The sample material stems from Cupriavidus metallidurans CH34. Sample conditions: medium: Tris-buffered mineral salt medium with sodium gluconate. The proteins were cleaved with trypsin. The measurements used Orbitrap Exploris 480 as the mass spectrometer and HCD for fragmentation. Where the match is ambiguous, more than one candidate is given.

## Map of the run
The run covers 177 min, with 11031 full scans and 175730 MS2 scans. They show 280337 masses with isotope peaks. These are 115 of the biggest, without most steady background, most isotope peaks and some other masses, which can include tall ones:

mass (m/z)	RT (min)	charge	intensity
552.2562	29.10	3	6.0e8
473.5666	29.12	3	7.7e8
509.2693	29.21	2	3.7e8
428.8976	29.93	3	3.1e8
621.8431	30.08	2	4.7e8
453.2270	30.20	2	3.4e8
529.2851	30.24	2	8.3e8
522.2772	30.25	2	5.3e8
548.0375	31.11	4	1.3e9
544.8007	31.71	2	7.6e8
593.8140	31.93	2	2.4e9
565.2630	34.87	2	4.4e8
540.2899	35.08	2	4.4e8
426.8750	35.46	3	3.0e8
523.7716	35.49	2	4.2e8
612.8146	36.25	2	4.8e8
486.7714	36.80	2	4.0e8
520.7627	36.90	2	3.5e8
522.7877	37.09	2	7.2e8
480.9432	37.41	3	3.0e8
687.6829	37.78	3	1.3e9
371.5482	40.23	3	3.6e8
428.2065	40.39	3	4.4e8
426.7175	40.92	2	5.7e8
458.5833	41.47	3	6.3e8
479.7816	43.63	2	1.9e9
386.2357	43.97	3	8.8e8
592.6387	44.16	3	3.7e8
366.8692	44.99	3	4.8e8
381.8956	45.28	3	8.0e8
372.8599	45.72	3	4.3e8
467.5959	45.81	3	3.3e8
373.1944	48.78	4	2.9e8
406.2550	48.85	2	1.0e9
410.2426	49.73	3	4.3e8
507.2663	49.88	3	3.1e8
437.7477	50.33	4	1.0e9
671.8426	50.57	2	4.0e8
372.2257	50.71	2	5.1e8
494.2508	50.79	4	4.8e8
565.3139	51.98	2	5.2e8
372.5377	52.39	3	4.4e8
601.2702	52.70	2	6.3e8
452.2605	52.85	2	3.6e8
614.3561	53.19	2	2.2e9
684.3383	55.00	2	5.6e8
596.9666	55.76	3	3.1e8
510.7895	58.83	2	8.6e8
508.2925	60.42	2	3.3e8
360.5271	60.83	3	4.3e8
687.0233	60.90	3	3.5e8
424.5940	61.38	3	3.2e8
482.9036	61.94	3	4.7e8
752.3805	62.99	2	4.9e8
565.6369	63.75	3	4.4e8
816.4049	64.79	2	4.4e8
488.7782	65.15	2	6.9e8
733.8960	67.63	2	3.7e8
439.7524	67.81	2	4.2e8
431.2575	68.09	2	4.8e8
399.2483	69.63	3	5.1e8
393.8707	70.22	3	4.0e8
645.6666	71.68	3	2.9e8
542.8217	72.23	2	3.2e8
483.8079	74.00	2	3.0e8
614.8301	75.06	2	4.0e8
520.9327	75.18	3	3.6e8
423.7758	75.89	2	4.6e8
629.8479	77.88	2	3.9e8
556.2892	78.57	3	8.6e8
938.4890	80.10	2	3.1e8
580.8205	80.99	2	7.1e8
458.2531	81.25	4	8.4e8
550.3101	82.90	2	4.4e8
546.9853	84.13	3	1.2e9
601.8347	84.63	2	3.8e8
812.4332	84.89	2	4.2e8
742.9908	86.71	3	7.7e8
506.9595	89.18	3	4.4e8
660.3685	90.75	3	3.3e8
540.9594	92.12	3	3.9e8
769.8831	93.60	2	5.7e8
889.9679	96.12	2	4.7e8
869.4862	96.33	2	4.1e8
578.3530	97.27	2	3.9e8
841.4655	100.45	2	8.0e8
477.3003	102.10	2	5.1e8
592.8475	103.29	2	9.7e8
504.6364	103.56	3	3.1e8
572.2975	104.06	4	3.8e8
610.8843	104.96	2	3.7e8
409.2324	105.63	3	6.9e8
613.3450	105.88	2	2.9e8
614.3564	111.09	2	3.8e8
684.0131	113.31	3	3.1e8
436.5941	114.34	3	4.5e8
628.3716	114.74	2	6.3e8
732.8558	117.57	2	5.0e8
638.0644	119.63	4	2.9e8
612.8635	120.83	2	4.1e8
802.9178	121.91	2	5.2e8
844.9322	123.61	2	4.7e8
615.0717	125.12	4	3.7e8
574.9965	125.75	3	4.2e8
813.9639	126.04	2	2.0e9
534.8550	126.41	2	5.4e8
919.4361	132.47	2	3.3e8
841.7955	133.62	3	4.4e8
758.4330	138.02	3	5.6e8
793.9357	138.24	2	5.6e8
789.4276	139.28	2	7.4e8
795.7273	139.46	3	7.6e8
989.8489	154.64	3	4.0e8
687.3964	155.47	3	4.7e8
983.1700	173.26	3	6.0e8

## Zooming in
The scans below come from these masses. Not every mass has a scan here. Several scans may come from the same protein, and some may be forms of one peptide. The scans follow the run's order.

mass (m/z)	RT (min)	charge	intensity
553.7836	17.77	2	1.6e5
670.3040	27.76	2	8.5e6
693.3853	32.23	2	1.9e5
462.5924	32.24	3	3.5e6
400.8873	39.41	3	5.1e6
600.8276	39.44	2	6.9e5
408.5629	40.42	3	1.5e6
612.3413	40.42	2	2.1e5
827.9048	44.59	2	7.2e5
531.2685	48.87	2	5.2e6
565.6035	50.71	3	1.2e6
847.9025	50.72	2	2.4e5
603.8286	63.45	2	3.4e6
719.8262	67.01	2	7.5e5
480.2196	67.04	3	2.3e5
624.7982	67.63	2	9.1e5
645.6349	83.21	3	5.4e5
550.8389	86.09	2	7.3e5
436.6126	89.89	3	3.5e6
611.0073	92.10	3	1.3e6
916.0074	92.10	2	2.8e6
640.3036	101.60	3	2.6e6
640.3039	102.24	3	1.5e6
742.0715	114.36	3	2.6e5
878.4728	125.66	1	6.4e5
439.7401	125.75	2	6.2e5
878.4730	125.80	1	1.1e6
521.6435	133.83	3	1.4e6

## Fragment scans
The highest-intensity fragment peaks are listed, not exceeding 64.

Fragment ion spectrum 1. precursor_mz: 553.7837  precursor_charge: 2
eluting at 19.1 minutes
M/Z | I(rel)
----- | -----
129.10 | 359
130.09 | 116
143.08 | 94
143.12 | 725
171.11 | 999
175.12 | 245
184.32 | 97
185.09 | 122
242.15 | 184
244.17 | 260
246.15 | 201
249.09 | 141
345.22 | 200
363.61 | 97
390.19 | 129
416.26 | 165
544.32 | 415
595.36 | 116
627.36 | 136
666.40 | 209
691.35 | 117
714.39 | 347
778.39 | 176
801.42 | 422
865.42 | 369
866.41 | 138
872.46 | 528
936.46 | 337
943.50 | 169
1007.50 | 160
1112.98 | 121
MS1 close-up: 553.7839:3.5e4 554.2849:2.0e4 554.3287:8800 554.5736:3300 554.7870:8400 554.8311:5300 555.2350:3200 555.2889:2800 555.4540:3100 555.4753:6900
Ranking:
  VAASSM[Oxidation]QAVAR | confident
Interpreted peaks: 143.08 is internal AA, 143.12 is a2, 171.11 is b2, 175.12 is y1, 242.15 is b3, 246.15 is y2, 345.22 is y3, 416.26 is y4, 544.32 is y5, 691.35 is y6, 714.39 is y7-CH4SO, 778.39 is y7, 801.42 is y8-CH4SO, 865.42 is y8, 872.46 is y9-CH4SO, 936.46 is y9, 943.50 is y10-CH4SO, 1007.50 is y10

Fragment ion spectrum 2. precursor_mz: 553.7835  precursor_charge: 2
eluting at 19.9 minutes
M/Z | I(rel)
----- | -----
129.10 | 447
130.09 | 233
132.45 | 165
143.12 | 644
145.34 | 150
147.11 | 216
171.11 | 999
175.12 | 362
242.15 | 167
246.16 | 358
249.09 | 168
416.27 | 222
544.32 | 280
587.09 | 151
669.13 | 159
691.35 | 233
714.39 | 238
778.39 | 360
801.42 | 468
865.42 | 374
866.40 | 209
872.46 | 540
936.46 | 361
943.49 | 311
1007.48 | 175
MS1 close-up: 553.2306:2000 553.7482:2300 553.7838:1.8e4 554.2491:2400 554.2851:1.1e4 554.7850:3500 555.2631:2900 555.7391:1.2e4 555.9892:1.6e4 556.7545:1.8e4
The same precursor as scan 1. Shared peaks include scan 1's y2, y4, y5, y6, y7, y8, y9 and y10.
Ranking:
  VAASSM[Oxidation]QAVAR | confident
Interpreted peaks: 143.12 is a2, 171.11 is b2, 175.12 is y1, 242.15 is b3, 246.16 is y2, 416.27 is y4, 544.32 is y5, 691.35 is y6, 714.39 is y7-CH4SO, 778.39 is y7, 801.42 is y8-CH4SO, 865.42 is y8, 936.46 is y9, 943.49 is y10-CH4SO, 1007.48 is y10

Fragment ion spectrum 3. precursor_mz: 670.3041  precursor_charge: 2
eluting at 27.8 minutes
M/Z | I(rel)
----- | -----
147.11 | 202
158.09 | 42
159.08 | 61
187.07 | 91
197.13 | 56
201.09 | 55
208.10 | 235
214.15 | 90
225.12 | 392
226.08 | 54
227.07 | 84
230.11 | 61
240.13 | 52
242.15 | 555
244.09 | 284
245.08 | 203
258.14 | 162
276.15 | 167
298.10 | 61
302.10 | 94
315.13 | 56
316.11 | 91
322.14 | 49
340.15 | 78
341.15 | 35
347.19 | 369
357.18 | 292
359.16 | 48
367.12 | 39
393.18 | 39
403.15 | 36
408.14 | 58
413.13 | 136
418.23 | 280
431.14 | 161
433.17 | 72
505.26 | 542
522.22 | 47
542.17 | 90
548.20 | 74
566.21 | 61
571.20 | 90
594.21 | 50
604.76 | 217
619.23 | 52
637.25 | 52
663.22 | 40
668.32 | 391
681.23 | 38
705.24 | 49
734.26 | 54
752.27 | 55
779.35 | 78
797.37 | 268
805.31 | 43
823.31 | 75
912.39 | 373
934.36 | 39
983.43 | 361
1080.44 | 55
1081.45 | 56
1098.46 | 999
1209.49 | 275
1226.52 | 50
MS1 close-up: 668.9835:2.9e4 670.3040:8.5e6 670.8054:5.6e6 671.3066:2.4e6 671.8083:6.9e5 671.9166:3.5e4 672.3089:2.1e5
Ranking:
  LQDADEYSAAEK | confident
Interpreted peaks: 147.11 is y1, 159.08 is internal SA, 187.07 is internal DA, 201.09 is internal AE, 214.15 is a2, 225.12 is b2-NH3, 227.07 is internal DE-H2O, 230.11 is internal SAA, 242.15 is b2, 244.09 is internal QD, 245.08 is internal DE, 258.14 is y2-H2O, 276.15 is y2, 298.10 is internal ADE-H2O, 302.10 is internal DAD, 315.13 is internal QDA, 316.11 is internal ADE, 322.14 is internal YSA, 340.15 is b3-NH3, 347.19 is y3, 357.18 is b3, 359.16 is internal SAAE, 393.18 is internal YSAA, 408.14 is internal DEY, 418.23 is y4, 431.14 is internal DADE, 505.26 is y5, 604.76 is y11-H2O++, 668.32 is y6, 779.35 is y7-H2O, 797.37 is y7, 912.39 is y8, 983.43 is y9, 1080.44 is y10-H2O, 1081.45 is y10-H2O 13C, 1098.46 is y10, 1209.49 is y11-NH3, 1226.52 is y11

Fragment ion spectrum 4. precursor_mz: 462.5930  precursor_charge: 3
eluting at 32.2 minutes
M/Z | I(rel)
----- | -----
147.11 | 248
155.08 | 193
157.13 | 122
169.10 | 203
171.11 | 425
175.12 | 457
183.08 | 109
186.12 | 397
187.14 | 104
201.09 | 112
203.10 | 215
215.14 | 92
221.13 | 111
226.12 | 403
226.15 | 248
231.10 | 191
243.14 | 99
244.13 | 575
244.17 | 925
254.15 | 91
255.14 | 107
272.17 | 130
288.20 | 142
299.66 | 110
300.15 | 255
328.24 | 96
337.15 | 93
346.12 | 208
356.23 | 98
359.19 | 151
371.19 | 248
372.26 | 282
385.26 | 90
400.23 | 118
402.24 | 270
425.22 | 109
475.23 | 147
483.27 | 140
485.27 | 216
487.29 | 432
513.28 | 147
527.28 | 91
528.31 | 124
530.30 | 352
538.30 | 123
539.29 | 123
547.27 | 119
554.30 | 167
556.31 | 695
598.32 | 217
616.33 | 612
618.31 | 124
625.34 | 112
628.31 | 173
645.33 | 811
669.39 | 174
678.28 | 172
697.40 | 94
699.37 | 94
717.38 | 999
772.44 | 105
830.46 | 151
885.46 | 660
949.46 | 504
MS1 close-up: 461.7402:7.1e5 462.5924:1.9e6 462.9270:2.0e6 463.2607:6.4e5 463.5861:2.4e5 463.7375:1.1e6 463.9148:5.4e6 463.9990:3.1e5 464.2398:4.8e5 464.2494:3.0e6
Ranking:
  GKGLEALTEDKPK | confident
Interpreted peaks: 147.11 is y1, 169.10 is b2-NH3, 171.11 is internal GL, 183.08 is internal EA-H2O, 186.12 is b2, 187.14 is internal LT-CO, 201.09 is internal EA, 203.10 is internal TE-CO, 215.14 is internal LT, 226.12 is b3-NH3, 226.15 is y2-H2O, 231.10 is internal TE, 243.14 is b5++, 244.13 is internal DK, 244.17 is y2, 299.66 is y5-H2O++, 300.15 is y5-NH3++, 328.24 is a4, 346.12 is internal TED, 356.23 is b4, 359.19 is y6++, 371.19 is internal GLEA, 372.26 is y3, 485.27 is b5, 487.29 is y4, 538.30 is b6-H2O, 539.29 is b6-NH3, 556.31 is b6, 598.32 is y5-H2O, 616.33 is y5, 669.39 is b7, 699.37 is y6-H2O, 717.38 is y6, 830.46 is y7

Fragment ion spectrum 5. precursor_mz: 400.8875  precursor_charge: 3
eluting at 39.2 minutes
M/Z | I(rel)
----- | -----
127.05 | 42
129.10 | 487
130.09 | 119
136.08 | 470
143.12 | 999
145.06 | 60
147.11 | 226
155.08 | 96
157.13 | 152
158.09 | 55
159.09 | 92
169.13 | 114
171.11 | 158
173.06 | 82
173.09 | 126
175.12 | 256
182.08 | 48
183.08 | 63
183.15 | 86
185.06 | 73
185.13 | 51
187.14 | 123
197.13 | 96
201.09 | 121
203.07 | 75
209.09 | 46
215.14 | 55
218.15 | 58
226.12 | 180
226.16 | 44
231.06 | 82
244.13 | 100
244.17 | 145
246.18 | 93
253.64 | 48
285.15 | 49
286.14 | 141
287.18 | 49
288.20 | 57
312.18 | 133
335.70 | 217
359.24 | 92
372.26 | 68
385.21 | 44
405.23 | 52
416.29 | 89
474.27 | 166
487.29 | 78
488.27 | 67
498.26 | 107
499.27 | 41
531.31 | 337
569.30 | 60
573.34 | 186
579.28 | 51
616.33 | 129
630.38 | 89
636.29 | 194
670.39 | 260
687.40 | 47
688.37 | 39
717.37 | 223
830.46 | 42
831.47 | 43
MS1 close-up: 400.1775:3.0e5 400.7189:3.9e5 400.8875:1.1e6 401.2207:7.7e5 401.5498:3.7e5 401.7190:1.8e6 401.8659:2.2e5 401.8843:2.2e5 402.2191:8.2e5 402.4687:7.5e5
Against scan 4, this peptide measures about 185.12 Da lighter. Recurring here: scan 4's y1, y2, y3, y4, y5, y6 and y7. Shifted by that mass: scan 4's b4 to 171.11 (b2 here).
Ranking:
  GLEALTEDKPK | confident
Interpreted peaks: 129.10 is y1-H2O, 130.09 is y1-NH3, 143.12 is a2, 147.11 is y1, 171.11 is b2, 226.16 is y2-H2O, 244.17 is y2, 372.26 is y3, 487.29 is y4, 616.33 is y5, 717.37 is y6, 830.46 is y7, 831.47 is y7 13C

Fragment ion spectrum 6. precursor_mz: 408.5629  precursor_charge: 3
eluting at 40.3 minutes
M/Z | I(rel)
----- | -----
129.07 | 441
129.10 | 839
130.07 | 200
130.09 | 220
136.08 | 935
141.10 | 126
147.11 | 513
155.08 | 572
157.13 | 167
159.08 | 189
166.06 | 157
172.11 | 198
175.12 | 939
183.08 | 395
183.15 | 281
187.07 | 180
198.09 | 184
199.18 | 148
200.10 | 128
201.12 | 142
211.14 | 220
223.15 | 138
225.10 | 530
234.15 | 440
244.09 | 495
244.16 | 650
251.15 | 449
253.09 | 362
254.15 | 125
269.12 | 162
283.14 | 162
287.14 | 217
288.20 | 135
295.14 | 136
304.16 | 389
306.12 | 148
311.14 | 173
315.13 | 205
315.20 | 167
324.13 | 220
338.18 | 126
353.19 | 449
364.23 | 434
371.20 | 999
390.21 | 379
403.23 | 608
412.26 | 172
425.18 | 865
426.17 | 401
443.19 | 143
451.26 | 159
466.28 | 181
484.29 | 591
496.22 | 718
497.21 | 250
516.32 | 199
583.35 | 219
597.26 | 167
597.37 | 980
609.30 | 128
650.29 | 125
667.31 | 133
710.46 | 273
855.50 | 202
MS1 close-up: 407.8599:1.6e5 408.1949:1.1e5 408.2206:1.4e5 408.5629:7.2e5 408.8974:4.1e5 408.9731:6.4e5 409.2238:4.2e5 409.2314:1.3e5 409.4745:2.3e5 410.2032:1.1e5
Ranking:
  QAGADAILIHSK | confident
Interpreted peaks: 129.10 is y1-H2O, 130.09 is y1-NH3, 147.11 is y1, 172.11 is a2, 183.08 is b2-NH3, 200.10 is b2, 234.15 is y2, 244.09 is internal GAD, 311.14 is b4-NH3, 315.13 is internal AGAD, 338.18 is internal IHS, 353.19 is y3-H2O, 364.23 is internal LIH, 371.20 is y3, 425.18 is b5-H2O, 426.17 is b5-NH3, 443.19 is b5, 451.26 is internal LIHS, 466.28 is y4-H2O, 484.29 is y4, 496.22 is b6-H2O, 597.37 is y5, 609.30 is b7-H2O, 710.46 is y6
Likely also present: ADHPTQKPLEIVER, charge 4, m/z 408.97; its peaks: 175.12 is y1, 187.07 is b2, 304.16 is y2, 324.13 is b3, 403.23 is y3, 516.32 is y4, 650.29 is b6

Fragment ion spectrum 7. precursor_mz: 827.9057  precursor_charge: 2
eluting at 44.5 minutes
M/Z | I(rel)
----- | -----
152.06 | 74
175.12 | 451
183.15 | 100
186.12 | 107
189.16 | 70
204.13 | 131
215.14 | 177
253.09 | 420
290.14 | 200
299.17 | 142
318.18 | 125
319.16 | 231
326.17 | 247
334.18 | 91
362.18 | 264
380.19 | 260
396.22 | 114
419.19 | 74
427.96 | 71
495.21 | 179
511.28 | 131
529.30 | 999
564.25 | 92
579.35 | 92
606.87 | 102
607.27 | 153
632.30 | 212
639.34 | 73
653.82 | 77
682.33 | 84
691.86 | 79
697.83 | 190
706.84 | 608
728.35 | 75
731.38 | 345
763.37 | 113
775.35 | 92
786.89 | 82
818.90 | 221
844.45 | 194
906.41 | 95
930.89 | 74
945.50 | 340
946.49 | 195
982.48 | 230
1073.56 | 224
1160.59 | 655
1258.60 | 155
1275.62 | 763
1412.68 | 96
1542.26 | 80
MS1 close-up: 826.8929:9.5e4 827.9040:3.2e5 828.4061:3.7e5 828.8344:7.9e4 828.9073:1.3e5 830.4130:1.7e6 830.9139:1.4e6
Ranking:
  EIHDSQTLVNVEDR | confident
Interpreted peaks: 175.12 is y1, 215.14 is a2, 253.09 is internal HD, 290.14 is y2, 362.18 is b3-H2O, 380.19 is b3, 419.19 is y3, 495.21 is b4, 564.25 is b5-H2O, 632.30 is y5, 697.83 is y12-H2O++, 706.84 is y12++, 731.38 is y6, 763.37 is y13++, 818.90 is p-H2O++, 844.45 is y7, 945.50 is y8, 1073.56 is y9, 1160.59 is y10, 1258.60 is y11-NH3, 1275.62 is y11, 1412.68 is y12

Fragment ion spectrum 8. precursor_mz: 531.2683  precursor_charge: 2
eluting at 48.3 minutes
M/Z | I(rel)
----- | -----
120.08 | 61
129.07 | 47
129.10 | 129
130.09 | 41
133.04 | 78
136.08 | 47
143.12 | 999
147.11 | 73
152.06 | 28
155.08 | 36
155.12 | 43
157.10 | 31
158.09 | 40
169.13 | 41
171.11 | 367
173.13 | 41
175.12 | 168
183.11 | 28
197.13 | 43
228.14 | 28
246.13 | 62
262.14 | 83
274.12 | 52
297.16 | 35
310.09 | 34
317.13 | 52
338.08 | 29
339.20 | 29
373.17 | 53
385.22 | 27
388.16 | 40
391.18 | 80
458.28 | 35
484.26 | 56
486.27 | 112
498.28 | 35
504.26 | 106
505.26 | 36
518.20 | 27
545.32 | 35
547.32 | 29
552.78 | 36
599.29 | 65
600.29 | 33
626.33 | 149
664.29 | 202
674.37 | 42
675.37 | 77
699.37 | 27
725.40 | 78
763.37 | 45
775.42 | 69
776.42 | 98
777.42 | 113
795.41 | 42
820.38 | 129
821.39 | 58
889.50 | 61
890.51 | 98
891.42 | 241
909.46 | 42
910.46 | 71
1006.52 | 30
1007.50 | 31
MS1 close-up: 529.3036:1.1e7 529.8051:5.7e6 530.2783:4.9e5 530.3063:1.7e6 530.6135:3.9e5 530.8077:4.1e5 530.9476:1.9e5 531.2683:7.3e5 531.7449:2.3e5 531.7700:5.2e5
Ranking:
  GIAGVC[Carbamidomethyl]IEDK | confident
Interpreted peaks: 129.07 is internal AG, 129.10 is y1-H2O, 130.09 is y1-NH3, 133.04 is immonium C(cam), 143.12 is a2, 147.11 is y1, 157.10 is internal GV, 171.11 is b2, 228.14 is internal AGV, 246.13 is internal C[Carbamidomethyl]I-CO, 262.14 is y2, 274.12 is internal C[Carbamidomethyl]I, 317.13 is internal GVC[Carbamidomethyl], 373.17 is y3-H2O, 388.16 is internal AGVC[Carbamidomethyl], 391.18 is y3, 504.26 is y4, 664.29 is y5, 763.37 is y6, 820.38 is y7, 891.42 is y8

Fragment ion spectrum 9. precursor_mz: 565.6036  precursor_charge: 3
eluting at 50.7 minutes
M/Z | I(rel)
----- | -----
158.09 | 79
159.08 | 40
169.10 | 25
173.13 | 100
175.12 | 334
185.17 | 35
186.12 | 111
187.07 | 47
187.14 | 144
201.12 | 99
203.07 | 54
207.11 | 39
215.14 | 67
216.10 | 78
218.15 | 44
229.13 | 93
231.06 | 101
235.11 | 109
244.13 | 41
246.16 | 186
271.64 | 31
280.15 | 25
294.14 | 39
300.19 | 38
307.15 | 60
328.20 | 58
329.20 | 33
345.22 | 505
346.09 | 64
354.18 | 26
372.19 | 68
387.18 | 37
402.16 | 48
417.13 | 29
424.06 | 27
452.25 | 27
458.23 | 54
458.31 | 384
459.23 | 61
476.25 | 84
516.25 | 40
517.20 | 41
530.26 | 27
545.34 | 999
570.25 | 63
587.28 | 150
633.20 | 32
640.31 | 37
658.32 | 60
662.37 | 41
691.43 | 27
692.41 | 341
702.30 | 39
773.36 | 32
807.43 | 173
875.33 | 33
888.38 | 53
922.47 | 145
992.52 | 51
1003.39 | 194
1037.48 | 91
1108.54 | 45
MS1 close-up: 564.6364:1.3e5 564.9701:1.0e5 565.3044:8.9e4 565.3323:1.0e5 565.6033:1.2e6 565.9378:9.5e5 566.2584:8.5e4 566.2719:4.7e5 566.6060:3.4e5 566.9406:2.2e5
Ranking:
  AGKDSQADDDFSIVAR | confident
Interpreted peaks: 158.09 is y1-NH3, 159.08 is internal AD-CO, 173.13 is internal SI-CO, 175.12 is y1, 186.12 is internal GK, 187.07 is internal AD, 201.12 is internal SI, 203.07 is internal DS, 207.11 is internal FS-CO, 216.10 is internal SQ, 229.13 is y2-NH3, 231.06 is internal DD, 235.11 is internal FS, 244.13 is internal KD, 246.16 is y2, 294.14 is b6++, 300.19 is internal SIV, 328.20 is y3-NH3, 345.22 is y3, 346.09 is internal DDD, 354.18 is b4-H2O, 372.19 is b4, 387.18 is b8++, 402.16 is internal DSQA, 417.13 is internal ADDD, 458.31 is y4, 459.23 is b5, 545.34 is y5, 570.25 is b6-NH3, 587.28 is b6, 640.31 is b7-H2O, 658.32 is b7, 692.41 is y6, 807.43 is y7, 888.38 is b9, 922.47 is y8, 1003.39 is b10, 1037.48 is y9, 1108.54 is y10

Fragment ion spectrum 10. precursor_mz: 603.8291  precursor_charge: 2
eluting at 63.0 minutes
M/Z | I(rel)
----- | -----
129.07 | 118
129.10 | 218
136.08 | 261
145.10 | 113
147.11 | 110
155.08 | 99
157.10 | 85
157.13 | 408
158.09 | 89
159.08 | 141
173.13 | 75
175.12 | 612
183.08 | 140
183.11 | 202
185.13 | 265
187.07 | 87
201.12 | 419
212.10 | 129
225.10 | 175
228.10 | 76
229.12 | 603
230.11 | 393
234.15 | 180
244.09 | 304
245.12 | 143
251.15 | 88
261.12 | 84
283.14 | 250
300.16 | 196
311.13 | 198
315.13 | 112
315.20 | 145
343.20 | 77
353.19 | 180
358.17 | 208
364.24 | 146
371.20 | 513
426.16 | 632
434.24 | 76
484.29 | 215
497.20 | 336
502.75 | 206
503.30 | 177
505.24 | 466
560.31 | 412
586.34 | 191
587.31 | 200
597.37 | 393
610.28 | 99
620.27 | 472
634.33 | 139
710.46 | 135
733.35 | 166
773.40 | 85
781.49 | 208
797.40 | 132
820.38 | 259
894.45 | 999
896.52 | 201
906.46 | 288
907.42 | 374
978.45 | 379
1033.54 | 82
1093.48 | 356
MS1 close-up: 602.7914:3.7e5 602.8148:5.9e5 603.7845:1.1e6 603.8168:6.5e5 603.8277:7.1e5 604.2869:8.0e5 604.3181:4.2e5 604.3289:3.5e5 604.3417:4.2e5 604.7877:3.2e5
Compared with scan 6, the neutral mass is about 17.02 Da lighter. Shared peaks include scan 6's y1, y2, y3, y4, y5 and y6. Shifted by that mass: scan 6's b2 to 183.08, b5 to 426.16.
Ranking:
  [Gln->pyro-Glu]-QAGADAILIHSK | confident
Interpreted peaks: 129.10 is y1-H2O, 147.11 is y1, 155.08 is a2, 183.08 is b2, 212.10 is a3, 234.15 is y2, 244.09 is internal GAD, 283.14 is a4, 300.16 is internal DAI, 311.13 is b4, 315.13 is internal AGAD, 353.19 is y3-H2O, 364.24 is internal LIH, 371.20 is y3, 426.16 is b5, 484.29 is y4, 497.20 is b6, 597.37 is y5, 610.28 is b7, 710.46 is y6, 781.49 is y7, 896.52 is y8

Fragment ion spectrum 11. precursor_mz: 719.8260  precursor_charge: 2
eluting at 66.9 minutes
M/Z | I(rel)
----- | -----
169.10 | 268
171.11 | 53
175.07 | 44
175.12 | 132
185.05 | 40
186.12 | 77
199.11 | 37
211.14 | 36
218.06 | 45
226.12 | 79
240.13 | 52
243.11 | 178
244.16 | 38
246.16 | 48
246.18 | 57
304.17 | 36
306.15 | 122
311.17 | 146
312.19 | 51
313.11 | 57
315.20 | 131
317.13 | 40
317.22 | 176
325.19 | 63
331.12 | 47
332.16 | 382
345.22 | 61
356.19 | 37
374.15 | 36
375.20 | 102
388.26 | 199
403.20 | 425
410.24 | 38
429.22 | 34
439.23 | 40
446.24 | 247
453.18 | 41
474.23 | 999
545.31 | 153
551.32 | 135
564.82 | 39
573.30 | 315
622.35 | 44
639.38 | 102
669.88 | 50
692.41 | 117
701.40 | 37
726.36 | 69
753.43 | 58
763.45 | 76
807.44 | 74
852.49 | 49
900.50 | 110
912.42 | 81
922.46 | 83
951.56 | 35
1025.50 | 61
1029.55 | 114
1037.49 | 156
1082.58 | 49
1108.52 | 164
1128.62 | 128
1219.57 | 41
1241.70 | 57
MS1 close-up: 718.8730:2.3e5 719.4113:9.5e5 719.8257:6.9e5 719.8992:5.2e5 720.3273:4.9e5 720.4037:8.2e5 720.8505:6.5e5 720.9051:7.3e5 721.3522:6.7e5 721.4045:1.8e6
Compared with scan 9, the neutral mass is about 256.15 Da lighter. Shared peaks include scan 9's y1, y2, y3, y6, y7, y8, y9 and y10. Shifted by that mass: scan 9's b6 to 331.12 (b3 here).
Ranking:
  DSQADDDFSIVAR | fairly confident
Interpreted peaks: 175.07 is a2, 175.12 is y1, 185.05 is b2-H2O, 246.16 is y2, 313.11 is b3-H2O, 331.12 is b3, 345.22 is y3, 692.41 is y6, 807.44 is y7, 922.46 is y8, 1037.49 is y9, 1108.52 is y10, 1219.57 is y11-NH3
Likely also present: GGQIMVVNPQVPAK, charge 2, m/z 719.40; its peaks: 243.11 is b3, 315.20 is y3, 356.19 is b4, 639.38 is y6, 852.49 is y8, 951.56 is y9

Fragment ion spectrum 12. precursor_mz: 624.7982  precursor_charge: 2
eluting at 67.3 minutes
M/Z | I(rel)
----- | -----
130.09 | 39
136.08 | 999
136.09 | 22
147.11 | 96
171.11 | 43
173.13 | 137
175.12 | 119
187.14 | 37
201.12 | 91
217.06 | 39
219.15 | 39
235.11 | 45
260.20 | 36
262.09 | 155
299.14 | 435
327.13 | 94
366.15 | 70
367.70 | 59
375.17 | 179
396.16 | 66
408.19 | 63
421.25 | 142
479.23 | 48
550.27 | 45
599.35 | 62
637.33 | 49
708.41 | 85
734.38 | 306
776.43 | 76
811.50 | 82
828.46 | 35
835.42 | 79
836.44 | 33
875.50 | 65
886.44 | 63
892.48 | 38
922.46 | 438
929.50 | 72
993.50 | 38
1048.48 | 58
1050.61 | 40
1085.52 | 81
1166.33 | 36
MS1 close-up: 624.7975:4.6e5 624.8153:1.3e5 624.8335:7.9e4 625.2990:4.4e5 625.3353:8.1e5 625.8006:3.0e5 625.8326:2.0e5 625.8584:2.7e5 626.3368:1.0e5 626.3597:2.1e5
Ranking:
  YYSTPTDVFR | confident
Interpreted peaks: 136.08 is immonium Y, 175.12 is y1, 299.14 is a2, 327.13 is b2, 367.70 is y6++, 396.16 is b3-H2O, 421.25 is y3, 637.33 is y5, 734.38 is y6, 835.42 is y7, 922.46 is y8, 1085.52 is y9

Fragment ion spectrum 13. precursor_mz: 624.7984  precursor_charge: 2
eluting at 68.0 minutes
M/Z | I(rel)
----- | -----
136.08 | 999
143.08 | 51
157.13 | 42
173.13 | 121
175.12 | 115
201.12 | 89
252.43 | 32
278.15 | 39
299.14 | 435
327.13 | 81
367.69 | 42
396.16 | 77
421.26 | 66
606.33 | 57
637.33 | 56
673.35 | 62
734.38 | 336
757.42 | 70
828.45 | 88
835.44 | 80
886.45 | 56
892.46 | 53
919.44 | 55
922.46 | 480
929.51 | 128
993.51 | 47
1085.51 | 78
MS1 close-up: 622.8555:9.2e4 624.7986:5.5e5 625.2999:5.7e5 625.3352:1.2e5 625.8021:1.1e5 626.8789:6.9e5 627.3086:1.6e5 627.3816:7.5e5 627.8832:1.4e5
The same precursor as scan 12. Recurring here: scan 12's y1, y3, y5, y6, y6++, y7, y8 and y9.
Ranking:
  YYSTPTDVFR | confident
Interpreted peaks: 136.08 is immonium Y, 175.12 is y1, 299.14 is a2, 327.13 is b2, 367.69 is y6++, 396.16 is b3-H2O, 421.26 is y3, 637.33 is y5, 734.38 is y6, 835.44 is y7, 922.46 is y8, 1085.51 is y9

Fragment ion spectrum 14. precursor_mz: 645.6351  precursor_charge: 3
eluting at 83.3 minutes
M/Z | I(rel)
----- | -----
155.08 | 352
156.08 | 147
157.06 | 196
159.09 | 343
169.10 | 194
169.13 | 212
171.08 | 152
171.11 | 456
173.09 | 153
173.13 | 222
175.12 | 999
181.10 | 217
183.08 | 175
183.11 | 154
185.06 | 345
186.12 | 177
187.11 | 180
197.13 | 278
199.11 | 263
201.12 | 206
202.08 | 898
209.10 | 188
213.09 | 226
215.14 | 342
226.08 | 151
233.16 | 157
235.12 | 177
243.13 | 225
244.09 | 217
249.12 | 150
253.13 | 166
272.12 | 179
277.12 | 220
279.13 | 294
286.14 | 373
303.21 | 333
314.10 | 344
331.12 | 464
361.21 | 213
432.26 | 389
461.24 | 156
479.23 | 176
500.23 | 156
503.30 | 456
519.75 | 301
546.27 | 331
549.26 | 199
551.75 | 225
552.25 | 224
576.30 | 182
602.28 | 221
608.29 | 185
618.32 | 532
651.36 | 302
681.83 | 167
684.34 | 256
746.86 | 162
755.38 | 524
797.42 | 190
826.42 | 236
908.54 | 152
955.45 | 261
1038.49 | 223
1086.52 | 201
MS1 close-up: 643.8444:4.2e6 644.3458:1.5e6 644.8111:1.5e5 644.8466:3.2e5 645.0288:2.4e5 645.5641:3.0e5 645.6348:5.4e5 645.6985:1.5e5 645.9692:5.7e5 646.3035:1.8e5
Ranking:
  SNELEFIM[Oxidation]EAHN[Deamidated]GLSAR | confident
Interpreted peaks: 175.12 is y1, 185.06 is b2-NH3, 202.08 is b2, 286.14 is internal N[Deamidated]GL, 314.10 is b3-NH3, 331.12 is b3, 503.30 is y5, 519.75 is y10-CH4SO++, 551.75 is y10++, 576.30 is y11-CH4SO++, 608.29 is y11++, 618.32 is y6, 681.83 is y12++, 755.38 is y7, 826.42 is y8, 955.45 is y9

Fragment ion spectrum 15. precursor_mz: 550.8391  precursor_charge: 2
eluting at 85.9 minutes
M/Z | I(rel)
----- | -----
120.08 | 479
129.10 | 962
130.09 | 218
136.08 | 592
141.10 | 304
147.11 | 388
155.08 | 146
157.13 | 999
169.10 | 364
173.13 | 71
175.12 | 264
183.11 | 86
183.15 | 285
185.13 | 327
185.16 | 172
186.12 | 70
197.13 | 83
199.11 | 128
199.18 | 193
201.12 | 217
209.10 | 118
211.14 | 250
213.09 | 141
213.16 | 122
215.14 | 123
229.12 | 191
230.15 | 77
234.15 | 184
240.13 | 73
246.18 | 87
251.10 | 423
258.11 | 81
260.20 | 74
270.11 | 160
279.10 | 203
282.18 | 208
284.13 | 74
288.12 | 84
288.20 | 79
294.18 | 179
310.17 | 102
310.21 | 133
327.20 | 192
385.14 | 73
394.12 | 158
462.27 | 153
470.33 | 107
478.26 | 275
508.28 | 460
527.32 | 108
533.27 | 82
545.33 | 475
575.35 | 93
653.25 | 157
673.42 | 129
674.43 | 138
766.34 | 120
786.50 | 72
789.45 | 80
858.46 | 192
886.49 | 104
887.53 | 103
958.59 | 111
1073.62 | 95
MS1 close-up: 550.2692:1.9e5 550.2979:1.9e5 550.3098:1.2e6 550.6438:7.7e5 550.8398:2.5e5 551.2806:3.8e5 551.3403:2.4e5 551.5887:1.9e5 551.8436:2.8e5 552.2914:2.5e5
Ranking:
  APLVIVPTKY | doubtful
Interpreted peaks: 136.08 is immonium Y, 141.10 is a2, 169.10 is b2, 282.18 is b3, 310.17 is y2, 508.28 is y4

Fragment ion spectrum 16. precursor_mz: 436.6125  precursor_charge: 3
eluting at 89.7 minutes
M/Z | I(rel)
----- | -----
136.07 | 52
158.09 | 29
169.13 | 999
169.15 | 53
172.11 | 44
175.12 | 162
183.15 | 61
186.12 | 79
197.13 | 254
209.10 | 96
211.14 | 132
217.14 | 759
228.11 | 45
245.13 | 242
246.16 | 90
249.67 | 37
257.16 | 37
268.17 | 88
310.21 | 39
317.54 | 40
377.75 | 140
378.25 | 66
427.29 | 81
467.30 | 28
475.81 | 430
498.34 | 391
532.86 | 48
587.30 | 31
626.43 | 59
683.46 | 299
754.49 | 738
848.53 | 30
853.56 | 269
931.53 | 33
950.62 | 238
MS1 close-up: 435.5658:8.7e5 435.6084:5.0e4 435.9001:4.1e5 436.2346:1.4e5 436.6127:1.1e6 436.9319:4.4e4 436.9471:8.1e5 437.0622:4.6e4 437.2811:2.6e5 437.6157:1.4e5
Ranking:
  IMLPVAGKPLLR | confident
Interpreted peaks: 158.09 is y1-NH3, 169.13 is internal PV-CO, 175.12 is y1, 183.15 is internal LP-CO, 186.12 is internal GK, 197.13 is internal PV, 211.14 is internal LP, 217.14 is a2, 245.13 is b2, 249.67 is y4++, 257.16 is internal AGK, 268.17 is internal PVA, 310.21 is internal LPV, 317.54 is y9+++, 377.75 is y7++, 427.29 is y8++, 467.30 is y9-NH3++, 475.81 is y9++, 498.34 is y4, 626.43 is y5, 683.46 is y6, 754.49 is y7, 853.56 is y8, 950.62 is y9

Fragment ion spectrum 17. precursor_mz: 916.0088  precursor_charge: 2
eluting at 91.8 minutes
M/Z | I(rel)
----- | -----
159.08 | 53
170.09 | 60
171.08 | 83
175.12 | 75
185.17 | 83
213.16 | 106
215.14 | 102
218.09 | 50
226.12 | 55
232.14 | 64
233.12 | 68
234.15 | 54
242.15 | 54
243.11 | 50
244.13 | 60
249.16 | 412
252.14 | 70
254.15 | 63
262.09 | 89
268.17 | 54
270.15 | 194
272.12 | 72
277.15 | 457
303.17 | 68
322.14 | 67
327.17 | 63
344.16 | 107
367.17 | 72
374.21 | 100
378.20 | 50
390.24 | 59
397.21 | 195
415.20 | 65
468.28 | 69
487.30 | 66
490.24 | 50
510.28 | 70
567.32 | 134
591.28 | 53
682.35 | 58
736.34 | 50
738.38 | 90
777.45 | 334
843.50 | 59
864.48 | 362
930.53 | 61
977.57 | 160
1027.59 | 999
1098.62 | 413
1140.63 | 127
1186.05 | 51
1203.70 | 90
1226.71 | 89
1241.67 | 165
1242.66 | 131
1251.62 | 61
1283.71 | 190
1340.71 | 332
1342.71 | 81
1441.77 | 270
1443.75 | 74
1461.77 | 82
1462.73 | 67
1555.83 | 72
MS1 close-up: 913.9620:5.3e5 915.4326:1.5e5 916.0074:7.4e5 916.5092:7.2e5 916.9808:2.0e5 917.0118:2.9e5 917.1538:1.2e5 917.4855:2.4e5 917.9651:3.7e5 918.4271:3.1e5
Ranking:
  IYLTGGQAPSSAVVLAAGR | confident
Interpreted peaks: 159.08 is internal TG, 175.12 is y1, 185.17 is internal VL-CO, 213.16 is internal VL, 215.14 is internal LT, 232.14 is y2, 243.11 is internal GGQ, 249.16 is a2, 272.12 is internal PSS, 277.15 is b2, 303.17 is y3, 344.16 is internal TGGQ, 374.21 is y4, 378.20 is internal YLT, 390.24 is b3, 487.30 is y5, 843.50 is y9, 930.53 is y10, 1027.59 is y11, 1098.62 is y12, 1283.71 is y14, 1340.71 is y15, 1441.77 is y16

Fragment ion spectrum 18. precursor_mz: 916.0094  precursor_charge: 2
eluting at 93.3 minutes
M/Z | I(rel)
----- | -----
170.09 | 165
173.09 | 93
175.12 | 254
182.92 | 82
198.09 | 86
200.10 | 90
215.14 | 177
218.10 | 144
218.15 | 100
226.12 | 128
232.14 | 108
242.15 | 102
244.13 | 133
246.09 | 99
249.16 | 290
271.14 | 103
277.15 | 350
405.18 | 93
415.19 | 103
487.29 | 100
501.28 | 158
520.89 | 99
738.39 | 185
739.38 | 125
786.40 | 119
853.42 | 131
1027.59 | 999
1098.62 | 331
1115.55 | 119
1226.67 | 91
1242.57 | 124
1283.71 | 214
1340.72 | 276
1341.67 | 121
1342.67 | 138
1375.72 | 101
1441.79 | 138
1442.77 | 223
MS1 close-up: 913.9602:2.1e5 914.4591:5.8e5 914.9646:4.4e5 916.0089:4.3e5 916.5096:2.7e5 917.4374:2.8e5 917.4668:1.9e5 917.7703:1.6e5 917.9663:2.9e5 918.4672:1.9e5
Same precursor as scan 17, but 2 min later. Recurring here: that scan's y1, y2, y5, y11, y12, y14, y15 and y16.
Ranking:
  IYLTGGQAPSSAVVLAAGR | confident
Interpreted peaks: 175.12 is y1, 200.10 is internal QA, 215.14 is internal LT, 232.14 is y2, 249.16 is a2, 277.15 is b2, 487.29 is y5, 786.40 is b8-H2O, 1027.59 is y11, 1098.62 is y12, 1226.67 is y13, 1283.71 is y14, 1340.72 is y15, 1441.79 is y16

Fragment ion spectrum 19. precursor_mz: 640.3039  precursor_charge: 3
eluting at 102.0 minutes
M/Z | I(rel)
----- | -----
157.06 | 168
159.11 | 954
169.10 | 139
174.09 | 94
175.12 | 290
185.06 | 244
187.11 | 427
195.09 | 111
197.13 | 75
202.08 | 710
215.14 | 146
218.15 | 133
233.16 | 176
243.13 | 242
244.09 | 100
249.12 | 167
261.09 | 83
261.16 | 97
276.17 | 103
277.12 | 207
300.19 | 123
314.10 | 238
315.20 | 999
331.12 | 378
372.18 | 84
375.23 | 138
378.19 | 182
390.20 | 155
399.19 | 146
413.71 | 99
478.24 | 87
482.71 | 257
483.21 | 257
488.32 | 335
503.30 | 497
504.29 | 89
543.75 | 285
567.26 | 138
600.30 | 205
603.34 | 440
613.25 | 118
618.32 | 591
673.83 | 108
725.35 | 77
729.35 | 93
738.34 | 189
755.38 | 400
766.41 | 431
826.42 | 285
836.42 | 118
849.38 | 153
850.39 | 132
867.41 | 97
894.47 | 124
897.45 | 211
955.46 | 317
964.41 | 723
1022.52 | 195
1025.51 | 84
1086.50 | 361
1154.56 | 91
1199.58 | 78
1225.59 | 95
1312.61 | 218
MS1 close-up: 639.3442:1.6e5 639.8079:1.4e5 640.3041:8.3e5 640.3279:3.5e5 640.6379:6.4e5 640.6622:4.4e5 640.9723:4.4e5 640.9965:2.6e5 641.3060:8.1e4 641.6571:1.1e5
Relative to scan 14, the neutral mass is about 15.99 Da lighter. The peaks in common include that scan's b2, b3, y1, y5, y6, y7, y8 and y9. Moved by the same mass, divided by the ion's charge: that scan's y10++ to 543.75, y11++ to 600.30, y12++ to 673.83.
Ranking:
  SNELEFIMEAHN[Deamidated]GLSAR | confident
Interpreted peaks: 174.09 is a2, 175.12 is y1, 185.06 is b2-NH3, 202.08 is b2, 314.10 is b3-NH3, 331.12 is b3, 378.19 is y7++, 390.20 is internal LEF, 413.71 is y8++, 478.24 is y9++, 503.30 is y5, 543.75 is y10++, 600.30 is y11++, 618.32 is y6, 673.83 is y12++, 729.35 is y13-H2O++, 738.34 is y13++, 755.38 is y7, 826.42 is y8, 955.46 is y9, 1086.50 is y10, 1199.58 is y11

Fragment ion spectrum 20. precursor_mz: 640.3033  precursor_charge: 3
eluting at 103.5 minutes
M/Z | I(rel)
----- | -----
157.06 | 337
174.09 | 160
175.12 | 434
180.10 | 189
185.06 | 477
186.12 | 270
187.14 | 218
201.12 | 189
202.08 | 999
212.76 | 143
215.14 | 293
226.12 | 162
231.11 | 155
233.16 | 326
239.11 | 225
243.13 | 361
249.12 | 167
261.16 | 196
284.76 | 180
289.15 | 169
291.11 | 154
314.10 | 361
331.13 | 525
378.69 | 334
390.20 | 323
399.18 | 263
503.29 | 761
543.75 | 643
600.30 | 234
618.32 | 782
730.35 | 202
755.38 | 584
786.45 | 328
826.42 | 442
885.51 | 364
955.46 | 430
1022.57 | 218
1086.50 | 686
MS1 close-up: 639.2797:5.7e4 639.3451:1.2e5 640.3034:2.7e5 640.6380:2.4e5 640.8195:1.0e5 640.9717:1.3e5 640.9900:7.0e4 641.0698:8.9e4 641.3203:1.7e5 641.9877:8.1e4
Same precursor as scan 19, but 2 min later. Recurring here: that scan's y5, y6, y7, y8, y9, y10, y10++ and y11++.
Ranking:
  SNELEFIMEAHN[Deamidated]GLSAR | confident
Interpreted peaks: 174.09 is a2, 175.12 is y1, 185.06 is b2-NH3, 201.12 is internal LS, 202.08 is b2, 215.14 is internal EL-CO, 233.16 is internal FI-CO, 243.13 is internal EL, 261.16 is internal FI, 314.10 is b3-NH3, 331.13 is b3, 390.20 is internal LEF, 503.29 is y5, 543.75 is y10++, 600.30 is y11++, 618.32 is y6, 755.38 is y7, 826.42 is y8, 955.46 is y9, 1086.50 is y10

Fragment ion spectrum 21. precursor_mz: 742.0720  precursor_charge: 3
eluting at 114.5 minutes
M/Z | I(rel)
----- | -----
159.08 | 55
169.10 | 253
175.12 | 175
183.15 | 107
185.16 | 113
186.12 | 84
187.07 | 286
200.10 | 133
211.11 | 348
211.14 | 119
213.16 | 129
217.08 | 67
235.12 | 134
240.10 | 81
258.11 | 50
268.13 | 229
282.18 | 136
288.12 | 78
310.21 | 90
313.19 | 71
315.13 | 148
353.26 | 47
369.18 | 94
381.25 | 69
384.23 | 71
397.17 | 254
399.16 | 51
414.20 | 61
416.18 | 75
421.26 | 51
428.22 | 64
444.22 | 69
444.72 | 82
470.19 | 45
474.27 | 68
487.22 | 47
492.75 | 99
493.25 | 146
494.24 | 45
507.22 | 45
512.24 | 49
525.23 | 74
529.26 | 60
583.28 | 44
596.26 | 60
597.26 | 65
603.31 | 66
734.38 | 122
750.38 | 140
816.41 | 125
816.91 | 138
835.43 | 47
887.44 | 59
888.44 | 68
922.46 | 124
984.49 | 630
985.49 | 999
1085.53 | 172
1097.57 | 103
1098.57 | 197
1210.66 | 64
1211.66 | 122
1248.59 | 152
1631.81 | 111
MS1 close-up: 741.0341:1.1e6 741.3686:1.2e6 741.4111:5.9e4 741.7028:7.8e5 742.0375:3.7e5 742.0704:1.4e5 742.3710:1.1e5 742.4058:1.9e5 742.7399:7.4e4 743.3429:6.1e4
Compared with scan 13, the neutral mass is about 975.61 Da heavier. Recurring here: that scan's y1, y3, y6, y7, y8 and y9.
Ranking:
  APLVIVPTK[Carbamidomethyl]YYSTPTDVFR | leaning
Interpreted peaks: 169.10 is b2, 175.12 is y1, 282.18 is b3, 353.26 is a4, 381.25 is b4, 421.26 is y3, 734.38 is y6, 816.41 is y13++, 816.91 is y13++ 13C, 835.43 is y7, 922.46 is y8, 1085.53 is y9, 1248.59 is y10, 1631.81 is y13

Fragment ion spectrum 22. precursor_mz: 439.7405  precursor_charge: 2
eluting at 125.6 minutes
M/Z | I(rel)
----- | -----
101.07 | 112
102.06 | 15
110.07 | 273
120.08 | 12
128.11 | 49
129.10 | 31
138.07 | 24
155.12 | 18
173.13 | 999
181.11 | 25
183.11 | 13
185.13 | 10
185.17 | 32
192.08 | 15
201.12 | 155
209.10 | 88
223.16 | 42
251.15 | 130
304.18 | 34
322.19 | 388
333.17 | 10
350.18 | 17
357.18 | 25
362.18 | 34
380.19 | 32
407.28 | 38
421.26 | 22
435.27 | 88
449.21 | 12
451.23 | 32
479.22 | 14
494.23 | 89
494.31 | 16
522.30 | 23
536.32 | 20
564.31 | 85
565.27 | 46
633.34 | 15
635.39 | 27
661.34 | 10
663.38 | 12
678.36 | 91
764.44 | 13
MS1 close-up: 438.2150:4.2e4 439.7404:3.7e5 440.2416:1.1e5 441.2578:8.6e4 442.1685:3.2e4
Ranking:
  TVNEIFR | fairly confident
Interpreted peaks: 102.06 is immonium E, 120.08 is immonium F, 173.13 is a2, 183.11 is b2-H2O, 201.12 is b2, 304.18 is y2-H2O, 322.19 is y2, 357.18 is internal NEI, 435.27 is y3, 564.31 is y4, 661.34 is y5-NH3, 678.36 is y5

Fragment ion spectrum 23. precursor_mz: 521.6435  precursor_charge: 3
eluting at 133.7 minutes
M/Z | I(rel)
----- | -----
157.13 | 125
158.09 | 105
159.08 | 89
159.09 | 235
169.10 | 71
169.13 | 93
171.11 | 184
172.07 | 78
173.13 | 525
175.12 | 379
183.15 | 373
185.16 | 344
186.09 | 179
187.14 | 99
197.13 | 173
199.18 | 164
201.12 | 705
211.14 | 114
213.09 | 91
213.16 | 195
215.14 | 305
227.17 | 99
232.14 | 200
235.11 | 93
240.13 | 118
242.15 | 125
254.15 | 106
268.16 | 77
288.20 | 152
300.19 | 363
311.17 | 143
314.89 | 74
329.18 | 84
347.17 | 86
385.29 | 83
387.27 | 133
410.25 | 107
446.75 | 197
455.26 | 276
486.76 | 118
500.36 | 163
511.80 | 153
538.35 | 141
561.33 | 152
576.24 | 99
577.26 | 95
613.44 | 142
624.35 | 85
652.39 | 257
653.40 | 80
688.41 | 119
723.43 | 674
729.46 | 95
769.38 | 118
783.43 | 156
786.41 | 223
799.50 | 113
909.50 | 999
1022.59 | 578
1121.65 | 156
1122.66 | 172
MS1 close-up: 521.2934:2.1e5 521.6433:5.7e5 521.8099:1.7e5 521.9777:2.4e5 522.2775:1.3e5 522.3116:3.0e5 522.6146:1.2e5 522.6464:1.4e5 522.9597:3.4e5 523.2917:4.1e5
Ranking:
  AGISLVIWANHLIR | confident
Interpreted peaks: 158.09 is y1-NH3, 159.09 is immonium W, 175.12 is y1, 242.15 is b3, 288.20 is y2, 300.19 is internal SLV, 311.17 is b4-H2O, 329.18 is b4, 446.75 is y7-NH3++, 455.26 is y7++, 511.80 is y8++, 538.35 is y4, 561.33 is y9++, 652.39 is y5, 723.43 is y6, 909.50 is y7, 1022.59 is y8, 1121.65 is y9, 1122.66 is y9 13C

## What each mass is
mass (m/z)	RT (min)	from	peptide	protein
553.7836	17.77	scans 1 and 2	VAASSM[Oxidation]QAVAR	pepM
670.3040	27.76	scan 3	LQDADEYSAAEK	pepM
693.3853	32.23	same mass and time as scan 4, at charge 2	GKGLEALTEDKPK	pepM
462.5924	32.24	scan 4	GKGLEALTEDKPK	pepM
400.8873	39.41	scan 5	GLEALTEDKPK	pepM
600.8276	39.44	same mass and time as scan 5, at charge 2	GLEALTEDKPK	pepM
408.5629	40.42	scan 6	QAGADAILIHSK	pepM
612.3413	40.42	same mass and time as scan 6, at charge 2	QAGADAILIHSK	pepM
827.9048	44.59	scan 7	EIHDSQTLVNVEDR	pepM
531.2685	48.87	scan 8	GIAGVC[Carbamidomethyl]IEDK	pepM
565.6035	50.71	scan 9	AGKDSQADDDFSIVAR	pepM
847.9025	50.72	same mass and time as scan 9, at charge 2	AGKDSQADDDFSIVAR	pepM
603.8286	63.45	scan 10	[Gln->pyro-Glu]-QAGADAILIHSK	pepM
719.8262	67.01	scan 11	DSQADDDFSIVAR	pepM
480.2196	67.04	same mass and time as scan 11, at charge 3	DSQADDDFSIVAR	pepM
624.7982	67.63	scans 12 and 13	YYSTPTDVFR	pepM
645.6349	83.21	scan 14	SNELEFIM[Oxidation]EAHN[Deamidated]GLSAR	pepM
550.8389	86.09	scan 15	APLVIVPTKY (only a guess)	pepM, if the peptide is right
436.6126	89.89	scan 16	IMLPVAGKPLLR	pepM
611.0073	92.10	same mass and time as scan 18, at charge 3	IYLTGGQAPSSAVVLAAGR	pepM
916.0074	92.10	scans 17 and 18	IYLTGGQAPSSAVVLAAGR	pepM
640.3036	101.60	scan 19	SNELEFIMEAHN[Deamidated]GLSAR	pepM
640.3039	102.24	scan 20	SNELEFIMEAHN[Deamidated]GLSAR	pepM
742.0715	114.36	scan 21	APLVIVPTK[Carbamidomethyl]YYSTPTDVFR (uncertain)	pepM, if the peptide is right
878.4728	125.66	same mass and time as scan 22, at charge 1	TVNEIFR	pepM
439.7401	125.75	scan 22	TVNEIFR	pepM
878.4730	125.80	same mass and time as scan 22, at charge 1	TVNEIFR	pepM
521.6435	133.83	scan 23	AGISLVIWANHLIR	pepM

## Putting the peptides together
- Scans 1, 2, 3, 4, 5, 6, 7, 8, 9, 10, 11, 12, 13, 14, 16, 17, 18, 19, 20, 22 and 23: 15 peptides of phosphoenolpyruvate mutase (pepM, Q1LMD9). These scans cover residues 23-39, 113-122, 150-165, 187-198, 225-234, 236-274 and 277-339 of its 564 residues. Scans 15 and 21 may belong here too.